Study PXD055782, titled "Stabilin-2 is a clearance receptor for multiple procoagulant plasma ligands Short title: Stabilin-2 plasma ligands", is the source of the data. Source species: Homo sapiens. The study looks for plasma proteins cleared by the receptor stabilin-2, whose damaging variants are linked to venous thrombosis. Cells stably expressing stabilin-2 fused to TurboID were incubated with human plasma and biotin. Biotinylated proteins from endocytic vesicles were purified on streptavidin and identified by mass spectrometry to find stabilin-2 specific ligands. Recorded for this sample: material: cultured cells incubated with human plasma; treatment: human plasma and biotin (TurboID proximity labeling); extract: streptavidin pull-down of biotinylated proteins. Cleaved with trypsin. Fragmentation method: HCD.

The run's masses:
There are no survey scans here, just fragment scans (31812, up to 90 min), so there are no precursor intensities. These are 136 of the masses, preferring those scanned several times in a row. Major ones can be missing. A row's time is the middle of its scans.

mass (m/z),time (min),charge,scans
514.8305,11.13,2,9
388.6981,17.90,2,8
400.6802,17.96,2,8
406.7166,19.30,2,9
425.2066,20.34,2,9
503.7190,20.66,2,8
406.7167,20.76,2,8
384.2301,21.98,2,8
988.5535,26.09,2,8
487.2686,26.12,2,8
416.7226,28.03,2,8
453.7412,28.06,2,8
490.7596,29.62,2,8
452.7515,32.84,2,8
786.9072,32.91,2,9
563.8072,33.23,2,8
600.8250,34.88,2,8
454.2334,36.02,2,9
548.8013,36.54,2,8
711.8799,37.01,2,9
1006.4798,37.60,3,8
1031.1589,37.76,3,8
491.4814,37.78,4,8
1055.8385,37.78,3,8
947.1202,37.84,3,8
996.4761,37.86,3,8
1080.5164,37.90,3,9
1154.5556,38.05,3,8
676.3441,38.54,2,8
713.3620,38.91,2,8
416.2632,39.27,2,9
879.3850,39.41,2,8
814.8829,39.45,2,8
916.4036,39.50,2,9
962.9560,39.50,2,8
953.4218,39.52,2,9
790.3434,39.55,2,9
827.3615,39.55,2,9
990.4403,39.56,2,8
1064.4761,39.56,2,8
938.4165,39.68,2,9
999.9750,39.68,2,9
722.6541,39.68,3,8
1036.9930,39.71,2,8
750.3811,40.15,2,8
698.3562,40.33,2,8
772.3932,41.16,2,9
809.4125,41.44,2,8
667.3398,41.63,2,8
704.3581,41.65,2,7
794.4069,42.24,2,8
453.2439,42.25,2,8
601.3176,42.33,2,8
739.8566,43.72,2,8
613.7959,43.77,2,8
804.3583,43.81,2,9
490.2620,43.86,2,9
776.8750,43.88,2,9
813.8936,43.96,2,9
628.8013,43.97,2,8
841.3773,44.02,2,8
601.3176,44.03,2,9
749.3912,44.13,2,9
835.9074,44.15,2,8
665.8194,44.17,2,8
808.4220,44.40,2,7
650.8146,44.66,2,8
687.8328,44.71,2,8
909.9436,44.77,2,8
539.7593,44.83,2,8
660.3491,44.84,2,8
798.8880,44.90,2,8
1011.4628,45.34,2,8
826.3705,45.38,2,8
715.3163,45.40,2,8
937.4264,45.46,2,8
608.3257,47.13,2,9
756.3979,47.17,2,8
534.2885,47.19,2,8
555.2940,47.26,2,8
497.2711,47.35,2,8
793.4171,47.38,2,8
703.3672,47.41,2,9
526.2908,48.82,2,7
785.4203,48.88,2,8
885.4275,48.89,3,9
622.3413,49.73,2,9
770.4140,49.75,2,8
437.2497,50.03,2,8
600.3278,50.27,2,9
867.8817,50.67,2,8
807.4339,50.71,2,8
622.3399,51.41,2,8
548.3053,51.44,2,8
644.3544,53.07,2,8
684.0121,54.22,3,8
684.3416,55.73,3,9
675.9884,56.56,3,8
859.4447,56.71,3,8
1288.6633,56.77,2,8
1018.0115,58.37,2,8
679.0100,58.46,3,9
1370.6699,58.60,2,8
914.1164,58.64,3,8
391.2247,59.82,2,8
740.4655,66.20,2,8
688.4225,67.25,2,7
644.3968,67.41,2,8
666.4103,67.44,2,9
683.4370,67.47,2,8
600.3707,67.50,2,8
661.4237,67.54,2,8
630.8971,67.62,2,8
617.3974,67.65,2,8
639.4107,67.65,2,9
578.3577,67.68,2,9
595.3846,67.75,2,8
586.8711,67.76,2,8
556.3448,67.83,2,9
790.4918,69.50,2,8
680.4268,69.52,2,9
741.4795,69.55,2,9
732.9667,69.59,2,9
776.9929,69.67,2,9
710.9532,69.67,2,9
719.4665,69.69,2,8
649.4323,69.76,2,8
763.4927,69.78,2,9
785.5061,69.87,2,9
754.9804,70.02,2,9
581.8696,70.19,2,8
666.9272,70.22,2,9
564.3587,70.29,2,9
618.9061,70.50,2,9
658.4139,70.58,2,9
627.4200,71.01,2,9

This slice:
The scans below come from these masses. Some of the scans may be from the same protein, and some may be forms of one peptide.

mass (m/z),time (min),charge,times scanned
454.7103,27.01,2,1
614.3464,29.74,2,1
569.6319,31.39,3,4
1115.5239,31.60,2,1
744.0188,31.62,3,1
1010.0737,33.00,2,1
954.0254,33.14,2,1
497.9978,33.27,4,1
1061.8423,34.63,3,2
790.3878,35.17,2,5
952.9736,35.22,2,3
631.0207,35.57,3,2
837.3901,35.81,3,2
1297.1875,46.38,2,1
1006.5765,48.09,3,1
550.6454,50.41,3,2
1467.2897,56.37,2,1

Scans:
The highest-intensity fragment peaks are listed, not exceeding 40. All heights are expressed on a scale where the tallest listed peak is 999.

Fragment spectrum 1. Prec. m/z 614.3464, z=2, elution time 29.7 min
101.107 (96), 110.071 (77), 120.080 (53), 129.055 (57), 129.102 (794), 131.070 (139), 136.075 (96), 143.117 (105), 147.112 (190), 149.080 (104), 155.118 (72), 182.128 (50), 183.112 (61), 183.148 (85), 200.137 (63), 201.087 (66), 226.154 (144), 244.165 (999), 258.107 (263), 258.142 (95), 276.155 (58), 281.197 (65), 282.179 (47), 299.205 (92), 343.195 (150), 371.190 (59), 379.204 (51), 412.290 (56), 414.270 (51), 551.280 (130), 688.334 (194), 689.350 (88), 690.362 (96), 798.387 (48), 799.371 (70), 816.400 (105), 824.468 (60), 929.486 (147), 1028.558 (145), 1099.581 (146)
Assignment: KAVIQHFQEK [almost certain, 99%]
Source protein: Amyloid-beta precursor protein (APP, P05067)
Ion assignments: 101.11 a1; 110.07 imm. H; 120.08 imm. F; 129.10 y1-H2O; 147.11 y1; 182.13 b2-H2O; 183.11 b2-NH3; 200.14 b2; 258.14 y2-H2O; 276.16 y2; 281.20 b3-H2O; 282.18 b3-NH3; 299.21 b3; 412.29 b4; 551.28 y4; 688.33 y5; 798.39 y6-H2O; 799.37 y6-NH3; 816.40 y6; 824.47 b7; 929.49 y7; 1028.56 y8; 1099.58 y9

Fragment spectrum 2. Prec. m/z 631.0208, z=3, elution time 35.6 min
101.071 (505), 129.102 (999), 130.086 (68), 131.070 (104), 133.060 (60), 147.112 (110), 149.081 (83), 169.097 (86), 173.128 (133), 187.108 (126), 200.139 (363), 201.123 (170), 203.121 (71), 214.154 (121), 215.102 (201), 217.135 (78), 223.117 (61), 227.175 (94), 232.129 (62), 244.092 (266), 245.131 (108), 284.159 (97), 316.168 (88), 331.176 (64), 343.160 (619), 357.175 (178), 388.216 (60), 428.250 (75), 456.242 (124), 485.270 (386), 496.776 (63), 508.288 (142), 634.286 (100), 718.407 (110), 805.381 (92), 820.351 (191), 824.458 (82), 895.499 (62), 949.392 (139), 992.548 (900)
Assignment: VDQIIMAKPAGGPKPPSGK [almost certain, 99%]
Source protein: T-complex protein 1 subunit theta (CCT8, P50990)
Ion assignments: 101.07 imm. Q; 129.10 y1-H2O; 130.09 y1-NH3; 147.11 y1; 187.11 a2; 215.10 b2; 316.17 internal-IMA; 331.18 internal-MAK; 343.16 b3; 357.18 internal-DQI; 388.22 y4; 428.25 a4; 456.24 b4; 485.27 y5; 496.78 y11++; 508.29 internal-PAGGPK; 718.41 y15++; 824.46 y9; 895.50 y10; 992.55 y11

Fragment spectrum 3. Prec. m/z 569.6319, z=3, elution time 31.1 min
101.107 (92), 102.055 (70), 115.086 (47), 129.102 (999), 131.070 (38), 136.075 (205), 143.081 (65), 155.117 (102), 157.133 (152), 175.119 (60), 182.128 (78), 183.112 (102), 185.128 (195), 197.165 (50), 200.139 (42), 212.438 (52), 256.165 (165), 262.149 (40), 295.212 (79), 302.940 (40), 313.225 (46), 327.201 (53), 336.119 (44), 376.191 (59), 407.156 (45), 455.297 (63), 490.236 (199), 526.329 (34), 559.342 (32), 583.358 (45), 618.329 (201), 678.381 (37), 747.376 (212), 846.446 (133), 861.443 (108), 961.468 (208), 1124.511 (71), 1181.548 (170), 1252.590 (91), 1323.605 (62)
Assignment: KALAAAGYDVEKNNSR [almost certain, 99%]
Source protein: Histone H1.4 (H1-4, P10412) (or a close relative)
Ion assignments: 101.11 a1; 102.06 imm. E; 115.09 internal-AA-CO; 136.08 imm. Y; 143.08 internal-AA; 157.13 internal-AL-CO; 175.12 y1; 182.13 b2-H2O; 183.11 b2-NH3; 185.13 internal-AL; 200.14 b2; 256.17 internal-ALA; 262.15 y2; 295.21 b3-H2O; 313.23 b3; 327.20 internal-ALAA; 336.12 internal-GYD; 376.19 y3; 407.16 internal-AGYD; 455.30 b5; 490.24 y4; 526.33 b6; 583.36 b7; 618.33 y5; 747.38 y6; 846.45 y7; 861.44 b9; 961.47 y8; 1124.51 y9; 1181.55 y10; 1252.59 y11; 1323.61 y12

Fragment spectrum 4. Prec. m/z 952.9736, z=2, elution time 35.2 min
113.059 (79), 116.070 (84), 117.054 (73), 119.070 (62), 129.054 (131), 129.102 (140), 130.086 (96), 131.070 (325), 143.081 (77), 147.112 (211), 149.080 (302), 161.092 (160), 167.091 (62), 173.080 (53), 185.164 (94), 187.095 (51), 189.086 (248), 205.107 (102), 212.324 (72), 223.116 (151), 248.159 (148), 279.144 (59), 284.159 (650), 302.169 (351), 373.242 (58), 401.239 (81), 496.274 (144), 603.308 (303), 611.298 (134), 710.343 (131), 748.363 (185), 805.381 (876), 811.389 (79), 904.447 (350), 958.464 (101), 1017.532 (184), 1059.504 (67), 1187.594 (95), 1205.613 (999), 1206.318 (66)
Assignment: EANAWKSTLVGHDTFTK [almost certain, 99%]
Source protein: Streptavidin (P22629, Streptomyces avidinii), a common contaminant
Ion assignments: 129.10 y1-H2O; 130.09 y1-NH3; 147.11 y1; 161.09 internal-ST-CO; 189.09 internal-ST; 248.16 y2; 284.16 internal-STL-H2O; 302.17 internal-STL; 401.24 internal-STLV; 496.27 y4; 603.31 y11++; 611.30 y5; 748.36 y6; 805.38 y7; 904.45 y8; 1017.53 y9; 1187.59 y11-H2O; 1205.61 y11

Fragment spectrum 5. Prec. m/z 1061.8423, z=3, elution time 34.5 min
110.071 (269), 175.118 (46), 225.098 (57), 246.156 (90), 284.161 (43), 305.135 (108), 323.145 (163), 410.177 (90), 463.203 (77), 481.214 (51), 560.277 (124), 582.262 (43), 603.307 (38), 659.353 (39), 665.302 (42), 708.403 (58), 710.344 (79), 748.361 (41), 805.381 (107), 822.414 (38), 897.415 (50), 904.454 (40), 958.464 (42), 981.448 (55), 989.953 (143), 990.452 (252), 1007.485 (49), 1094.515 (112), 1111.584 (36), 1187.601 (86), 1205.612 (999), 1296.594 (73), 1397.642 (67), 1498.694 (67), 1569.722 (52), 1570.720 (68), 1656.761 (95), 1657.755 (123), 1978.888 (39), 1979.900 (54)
Assignment: LPAPM(ox)GC(cam)PASLHQLMLHC(cam)WQKERNHR [less likely, 30%]; else anything else [more likely than not, 70%]
Ion assignments: 110.07 imm. H; 175.12 y1; 904.45 y13++; 1296.59 y9-NH3

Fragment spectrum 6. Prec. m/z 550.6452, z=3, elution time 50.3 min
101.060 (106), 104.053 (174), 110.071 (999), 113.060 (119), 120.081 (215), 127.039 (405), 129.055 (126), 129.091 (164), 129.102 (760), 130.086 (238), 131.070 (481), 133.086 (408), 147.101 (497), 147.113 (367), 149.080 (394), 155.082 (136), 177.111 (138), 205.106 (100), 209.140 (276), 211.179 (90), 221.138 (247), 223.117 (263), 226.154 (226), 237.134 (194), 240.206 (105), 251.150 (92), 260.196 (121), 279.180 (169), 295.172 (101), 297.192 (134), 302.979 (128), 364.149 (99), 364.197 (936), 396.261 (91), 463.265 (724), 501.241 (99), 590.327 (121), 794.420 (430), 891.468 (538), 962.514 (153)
Assignment: (ac)-ALHVPKAPGFAQMLK [almost certain, 99%]
Source protein: T-complex protein 1 subunit theta (CCT8, P50990)
Ion assignments: 104.05 imm. M; 110.07 imm. H; 120.08 imm. F; 129.10 y1-H2O; 130.09 y1-NH3; 147.11 y1; 155.08 internal-PG; 209.14 internal-HV-CO; 226.15 internal-PK; 237.13 internal-HV; 251.15 internal-LH; 260.20 y2; 297.19 internal-PKA; 364.20 b3; 396.26 internal-VPKA; 463.27 b4; 501.24 internal-PGFAQ; 590.33 y5; 794.42 y7; 891.47 y8; 962.51 y9

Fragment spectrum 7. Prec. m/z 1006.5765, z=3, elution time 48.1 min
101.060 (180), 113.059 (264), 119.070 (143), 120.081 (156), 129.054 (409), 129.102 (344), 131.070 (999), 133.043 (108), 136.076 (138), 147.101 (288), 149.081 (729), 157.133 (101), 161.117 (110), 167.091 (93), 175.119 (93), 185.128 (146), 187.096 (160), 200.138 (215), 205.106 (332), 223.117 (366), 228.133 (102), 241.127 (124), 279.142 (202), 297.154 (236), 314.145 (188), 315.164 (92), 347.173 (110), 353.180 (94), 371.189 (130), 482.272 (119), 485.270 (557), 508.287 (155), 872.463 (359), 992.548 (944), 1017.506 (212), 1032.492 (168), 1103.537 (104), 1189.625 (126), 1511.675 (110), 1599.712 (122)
Assignment: LATNAAVTVLRVDQIIM(ox)AKPAGGPKPPSGK at M+1 [about even, 55%]; else anything else [about even, 45%]
Source protein: T-complex protein 1 subunit theta (CCT8, P50990), if the peptide is right
Ion assignments: 129.10 y1-H2O; 157.13 a2; 185.13 b2; 371.19 y4-NH3; 485.27 y5; 992.55 y11

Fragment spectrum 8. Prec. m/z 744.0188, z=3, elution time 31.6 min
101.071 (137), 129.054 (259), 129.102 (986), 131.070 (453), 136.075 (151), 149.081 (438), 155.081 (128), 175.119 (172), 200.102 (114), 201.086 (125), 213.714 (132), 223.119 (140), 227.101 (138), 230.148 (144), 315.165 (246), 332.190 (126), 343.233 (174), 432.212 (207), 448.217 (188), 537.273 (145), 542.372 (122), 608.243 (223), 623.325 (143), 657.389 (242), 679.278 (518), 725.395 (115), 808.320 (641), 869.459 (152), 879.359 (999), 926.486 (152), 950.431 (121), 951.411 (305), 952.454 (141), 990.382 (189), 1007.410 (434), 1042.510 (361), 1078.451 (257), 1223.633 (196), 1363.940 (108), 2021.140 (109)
Assignment: TKIKADPDGPEAQAEAC(cam)SGER [almost certain, 99%]
Source protein: H/ACA ribonucleoprotein complex subunit 2 (NHP2, Q9NX24)
Ion assignments: 101.07 imm. Q; 155.08 internal-GP; 175.12 y1; 200.10 internal-AQ; 201.09 internal-EA; 227.10 internal-PE; 230.15 b2; 315.17 internal-KAD; 343.23 b3; 448.22 y4; 542.37 b5; 608.24 y5; 657.39 b6; 679.28 y6; 808.32 y7; 869.46 b8; 879.36 y8; 926.49 b9; 990.38 y9-NH3; 1007.41 y9; 1078.45 y10; 1223.63 b12

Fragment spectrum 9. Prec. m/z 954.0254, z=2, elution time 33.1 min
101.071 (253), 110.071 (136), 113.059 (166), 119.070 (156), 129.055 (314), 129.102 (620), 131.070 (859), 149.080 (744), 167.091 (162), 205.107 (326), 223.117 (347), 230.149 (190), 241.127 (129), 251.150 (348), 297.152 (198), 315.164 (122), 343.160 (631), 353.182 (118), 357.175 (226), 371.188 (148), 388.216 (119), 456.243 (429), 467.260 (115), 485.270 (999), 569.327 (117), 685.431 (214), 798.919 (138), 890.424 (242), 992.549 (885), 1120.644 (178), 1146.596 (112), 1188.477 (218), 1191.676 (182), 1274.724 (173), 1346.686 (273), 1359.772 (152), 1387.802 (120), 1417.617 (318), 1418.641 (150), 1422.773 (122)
Compared with scan 2, the neutral mass is about 16.00 Da heavier. Recurring here: scan 2's b3, b4, y4, y5 and y11.
Assignment: VDQIIM(ox)AKPAGGPKPPSGK [highly likely, 90%]
Source protein: T-complex protein 1 subunit theta (CCT8, P50990)
Ion assignments: 101.07 imm. Q; 129.10 y1-H2O; 315.16 a3; 343.16 b3; 357.18 internal-DQI; 371.19 y4-NH3; 388.22 y4; 456.24 b4; 467.26 y5-H2O; 485.27 y5; 569.33 b5; 992.55 y11; 1120.64 y12; 1191.68 y13; 1274.72 y14-CH4SO; 1387.80 y15-CH4SO; 1422.77 b14

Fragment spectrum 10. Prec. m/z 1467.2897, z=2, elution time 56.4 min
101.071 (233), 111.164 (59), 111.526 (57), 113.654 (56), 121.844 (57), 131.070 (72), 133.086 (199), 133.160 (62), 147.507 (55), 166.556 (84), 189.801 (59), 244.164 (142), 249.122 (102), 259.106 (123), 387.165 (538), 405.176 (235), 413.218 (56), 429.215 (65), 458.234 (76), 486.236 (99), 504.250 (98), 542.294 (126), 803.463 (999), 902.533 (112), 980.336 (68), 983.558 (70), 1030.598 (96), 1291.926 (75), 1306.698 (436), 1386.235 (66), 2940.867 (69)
Assignment: unknown

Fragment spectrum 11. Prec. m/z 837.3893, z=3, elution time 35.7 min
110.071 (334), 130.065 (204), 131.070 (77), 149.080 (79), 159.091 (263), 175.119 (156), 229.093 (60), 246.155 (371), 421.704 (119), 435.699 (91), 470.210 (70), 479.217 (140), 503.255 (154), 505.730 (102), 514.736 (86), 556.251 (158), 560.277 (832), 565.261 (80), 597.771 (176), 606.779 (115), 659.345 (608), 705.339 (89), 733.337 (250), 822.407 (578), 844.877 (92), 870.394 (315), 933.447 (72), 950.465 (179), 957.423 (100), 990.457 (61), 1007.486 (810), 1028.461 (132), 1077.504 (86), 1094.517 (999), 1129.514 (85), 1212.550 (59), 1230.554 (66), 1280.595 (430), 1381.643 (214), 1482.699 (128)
Assignment: NNYRNAHSATTWSGQYVGGAEAR [almost certain, 99%]
Source protein: Streptavidin (P22629, Streptomyces avidinii), a common contaminant
Ion assignments: 110.07 imm. H; 159.09 imm. W; 175.12 y1; 229.09 b2; 246.16 y2; 435.70 b7++; 470.21 b8-H2O++; 479.22 b8++; 503.26 y5; 505.73 b9-H2O++; 514.74 b9++; 556.25 b10-H2O++; 560.28 y6; 565.26 b10++; 606.78 b11-H2O++; 659.35 y7; 705.34 a6; 733.34 b6; 822.41 y8; 844.88 b15++; 870.39 b7; 933.45 y9-NH3; 950.47 y9; 957.42 b8; 990.46 y10-NH3; 1007.49 y10; 1028.46 b9; 1094.52 y11; 1129.51 b10; 1212.55 b11-H2O; 1230.55 b11; 1280.60 y12; 1381.64 y13; 1482.70 y14

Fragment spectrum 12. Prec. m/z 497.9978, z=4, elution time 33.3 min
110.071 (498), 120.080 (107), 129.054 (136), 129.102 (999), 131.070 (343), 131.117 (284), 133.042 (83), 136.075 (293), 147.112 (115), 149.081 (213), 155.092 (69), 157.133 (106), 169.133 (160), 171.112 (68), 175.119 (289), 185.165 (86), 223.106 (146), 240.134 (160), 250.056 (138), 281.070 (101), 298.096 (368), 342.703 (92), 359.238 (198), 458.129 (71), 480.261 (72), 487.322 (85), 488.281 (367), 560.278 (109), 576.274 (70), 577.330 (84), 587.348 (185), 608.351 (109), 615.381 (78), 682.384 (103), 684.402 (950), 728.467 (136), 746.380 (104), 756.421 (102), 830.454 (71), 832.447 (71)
Assignment: IC(cam)HC(cam)FSKDEKPVEAIR [highly likely, 90%]
Source protein: DnaJ homolog subfamily C member 3 (DNAJC3, Q13217)
Ion assignments: 110.07 imm. H; 120.08 imm. F; 133.04 imm. C(cam); 175.12 y1; 342.70 y6++; 359.24 y3; 458.13 internal-C(cam)HC(cam); 488.28 y4; 587.35 y5; 684.40 y6

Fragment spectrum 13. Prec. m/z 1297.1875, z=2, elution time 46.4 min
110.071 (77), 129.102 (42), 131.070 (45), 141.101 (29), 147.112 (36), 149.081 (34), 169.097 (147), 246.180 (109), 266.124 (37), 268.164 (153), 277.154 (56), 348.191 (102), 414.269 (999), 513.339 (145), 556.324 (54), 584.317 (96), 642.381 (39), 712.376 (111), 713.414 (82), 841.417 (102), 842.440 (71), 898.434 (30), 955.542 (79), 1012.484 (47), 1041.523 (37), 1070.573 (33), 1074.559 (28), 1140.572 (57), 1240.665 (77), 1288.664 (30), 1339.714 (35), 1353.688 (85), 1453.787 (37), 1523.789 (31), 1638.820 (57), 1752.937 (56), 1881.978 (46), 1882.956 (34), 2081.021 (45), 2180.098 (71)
Assignment: LYAVHQEGNKNVGLDIEAEVPAVK [almost certain, 99%]
Source protein: T-complex protein 1 subunit theta (CCT8, P50990)
Ion assignments: 110.07 imm. H; 129.10 y1-H2O; 141.10 internal-PA-CO; 147.11 y1; 169.10 internal-PA; 246.18 y2; 266.12 internal-HQ; 268.16 internal-VPA; 277.15 b2; 348.19 b3; 414.27 y4; 513.34 y5; 556.32 a5; 584.32 b5; 642.38 y6; 712.38 b6; 713.41 y7; 841.42 b7; 898.43 b8; 955.54 y9; 1012.48 b9; 1070.57 y10; 1140.57 b10; 1240.67 y12; 1288.66 prec-NH3++; 1353.69 b12; 1453.79 y14; 1523.79 b14; 1638.82 b15; 1752.94 y17; 1881.98 y18; 2081.02 b19; 2180.10 b20

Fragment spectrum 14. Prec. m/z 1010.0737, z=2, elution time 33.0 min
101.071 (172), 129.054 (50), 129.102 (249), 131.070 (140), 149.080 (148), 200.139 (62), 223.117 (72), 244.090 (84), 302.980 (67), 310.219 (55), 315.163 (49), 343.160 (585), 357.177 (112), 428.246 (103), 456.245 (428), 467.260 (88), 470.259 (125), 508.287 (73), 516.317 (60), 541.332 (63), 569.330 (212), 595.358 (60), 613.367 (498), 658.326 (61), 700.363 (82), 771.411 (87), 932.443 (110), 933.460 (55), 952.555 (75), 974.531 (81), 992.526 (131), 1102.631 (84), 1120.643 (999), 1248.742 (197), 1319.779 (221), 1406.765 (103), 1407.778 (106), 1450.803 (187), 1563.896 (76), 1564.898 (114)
Compared with scan 2, the neutral mass is about 128.09 Da heavier. Recurring here: that scan's b3 and b4. Moved by the same mass: scan 2's y4 to 516.32 (y5 here), y5 to 613.37 (y6 here), y9 to 952.56 (y10 here), y11 to 1120.64 (y12 here).
Assignment: VDQIIMAKPAGGPKPPSGKK [highly likely, 90%]
Source protein: T-complex protein 1 subunit theta (CCT8, P50990)
Ion assignments: 101.07 imm. Q; 129.10 y1-H2O; 200.14 internal-AK; 244.09 internal-DQ; 315.16 a3; 343.16 b3; 357.18 internal-DQI; 428.25 a4; 456.25 b4; 467.26 internal-PPSGK; 470.26 internal-DQII; 508.29 internal-PAGGPK; 516.32 y5; 541.33 a5; 569.33 b5; 595.36 y6-H2O; 613.37 y6; 700.36 b6; 771.41 b7; 952.56 y10; 1102.63 y12-H2O; 1120.64 y12; 1248.74 y13; 1319.78 y14; 1406.77 b14; 1407.78 b14 isotope; 1450.80 y15; 1563.90 y16; 1564.90 y16 isotope

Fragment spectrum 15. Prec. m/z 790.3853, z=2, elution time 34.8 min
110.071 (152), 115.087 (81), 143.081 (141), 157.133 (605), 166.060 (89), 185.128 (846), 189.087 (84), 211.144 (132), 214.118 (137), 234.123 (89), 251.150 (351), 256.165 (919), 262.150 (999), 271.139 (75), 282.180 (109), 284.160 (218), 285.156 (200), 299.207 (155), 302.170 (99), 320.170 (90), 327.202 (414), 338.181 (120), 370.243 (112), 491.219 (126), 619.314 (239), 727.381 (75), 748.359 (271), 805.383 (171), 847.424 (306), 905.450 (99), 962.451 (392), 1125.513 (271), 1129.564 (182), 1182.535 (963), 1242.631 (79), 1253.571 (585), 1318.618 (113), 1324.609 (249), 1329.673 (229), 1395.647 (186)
Assignment: ALAAAGYDVEKNN(deam)SR [almost certain, 98%]
Source protein: Histone H1.4 (H1-4, P10412) (or a close relative)
Ion assignments: 115.09 internal-AA-CO; 143.08 internal-AA; 157.13 a2; 185.13 b2; 214.12 internal-AAA; 256.17 b3; 262.15 y2; 271.14 internal-AAAG; 299.21 a4; 327.20 b4; 491.22 y4; 619.31 y5; 748.36 y6; 847.42 y7; 962.45 y8; 1125.51 y9; 1182.54 y10; 1253.57 y11; 1318.62 b13; 1324.61 y12; 1395.65 y13

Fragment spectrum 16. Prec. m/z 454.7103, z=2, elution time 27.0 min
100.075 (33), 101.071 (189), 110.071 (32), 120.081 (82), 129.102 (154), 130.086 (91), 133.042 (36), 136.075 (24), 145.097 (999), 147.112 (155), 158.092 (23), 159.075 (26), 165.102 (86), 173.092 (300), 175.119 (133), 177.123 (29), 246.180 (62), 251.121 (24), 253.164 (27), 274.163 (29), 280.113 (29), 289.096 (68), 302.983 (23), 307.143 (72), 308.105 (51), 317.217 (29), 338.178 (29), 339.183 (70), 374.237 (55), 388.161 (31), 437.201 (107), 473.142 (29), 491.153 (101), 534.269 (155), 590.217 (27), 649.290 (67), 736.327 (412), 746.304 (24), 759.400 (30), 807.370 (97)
Assignment: TASDC(cam)GAVK [almost certain, 99%]
Source protein: Prosaposin (PSAP, P07602)
Ion assignments: 129.10 y1-H2O; 130.09 y1-NH3; 133.04 imm. C(cam); 145.10 a2; 147.11 y1; 159.08 internal-AS; 173.09 b2; 246.18 y2; 289.10 internal-C(cam)GA; 317.22 y3; 374.24 y4; 388.16 internal-C(cam)GAV; 534.27 y5; 649.29 y6; 736.33 y7; 807.37 y8

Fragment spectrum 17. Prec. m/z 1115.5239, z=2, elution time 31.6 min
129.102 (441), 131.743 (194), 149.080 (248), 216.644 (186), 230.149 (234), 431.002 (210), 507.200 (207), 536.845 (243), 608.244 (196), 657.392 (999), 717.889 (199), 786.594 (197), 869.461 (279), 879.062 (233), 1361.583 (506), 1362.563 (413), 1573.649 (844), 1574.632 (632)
The same neutral mass as scan 8, in a different charge state and at about the same time. Shared peaks include scan 8's b2, b6, b8 and y5.
Assignment: TKIKADPDGPEAQAEAC(cam)SGER [about even, 60%]; else anything else [about even, 40%]
Source protein: H/ACA ribonucleoprotein complex subunit 2 (NHP2, Q9NX24), if the peptide is right
Ion assignments: 230.15 b2; 608.24 y5; 657.39 b6; 869.46 b8; 1361.58 y13; 1573.65 y15

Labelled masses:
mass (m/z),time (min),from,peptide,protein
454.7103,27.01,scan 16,TASDC(cam)GAVK,PSAP
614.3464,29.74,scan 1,KAVIQHFQEK,APP
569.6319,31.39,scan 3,KALAAAGYDVEKNNSR,H1-4 (or a close relative)
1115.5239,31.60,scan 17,TKIKADPDGPEAQAEAC(cam)SGER (uncertain),"NHP2, if the peptide is right"
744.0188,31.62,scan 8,TKIKADPDGPEAQAEAC(cam)SGER,NHP2
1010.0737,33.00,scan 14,VDQIIMAKPAGGPKPPSGKK,CCT8
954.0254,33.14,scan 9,VDQIIM(ox)AKPAGGPKPPSGK,CCT8
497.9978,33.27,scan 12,IC(cam)HC(cam)FSKDEKPVEAIR,DNAJC3
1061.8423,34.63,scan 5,LPAPM(ox)GC(cam)PASLHQLMLHC(cam)WQKERNHR (only a guess),-
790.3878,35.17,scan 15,ALAAAGYDVEKNN(deam)SR,H1-4 (or a close relative)
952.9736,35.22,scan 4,EANAWKSTLVGHDTFTK,"Streptavidin (P22629) of Streptomyces avidinii, a contaminant"
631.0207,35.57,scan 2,VDQIIMAKPAGGPKPPSGK,CCT8
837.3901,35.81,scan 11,NNYRNAHSATTWSGQYVGGAEAR,"Streptavidin (P22629) of Streptomyces avidinii, a contaminant"
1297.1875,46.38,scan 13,LYAVHQEGNKNVGLDIEAEVPAVK,CCT8
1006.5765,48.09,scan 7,LATNAAVTVLRVDQIIM(ox)AKPAGGPKPPSGK at M+1 (uncertain),"CCT8, if the peptide is right"
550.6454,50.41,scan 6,(ac)-ALHVPKAPGFAQMLK,CCT8
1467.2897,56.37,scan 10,unknown,-

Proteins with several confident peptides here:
- Scans 2, 6, 9, 13 and 14: 4 peptides of T-complex protein 1 subunit theta (CCT8, P50990). These scans cover residues 2-16, 467-490 and 521-540 of its 548 residues. Scan 7 may belong here too.
- Scans 3 and 15: 2 peptides of Histone H1.4 (H1-4, P10412). These scans cover residues 64-79 of its 219 residues. Each could also come from a close relative.
- Scans 4 and 11: 2 peptides of Streptavidin (P22629, Streptomyces avidinii), a common contaminant. These scans cover residues 105-127 and 140-156 of its 183 residues.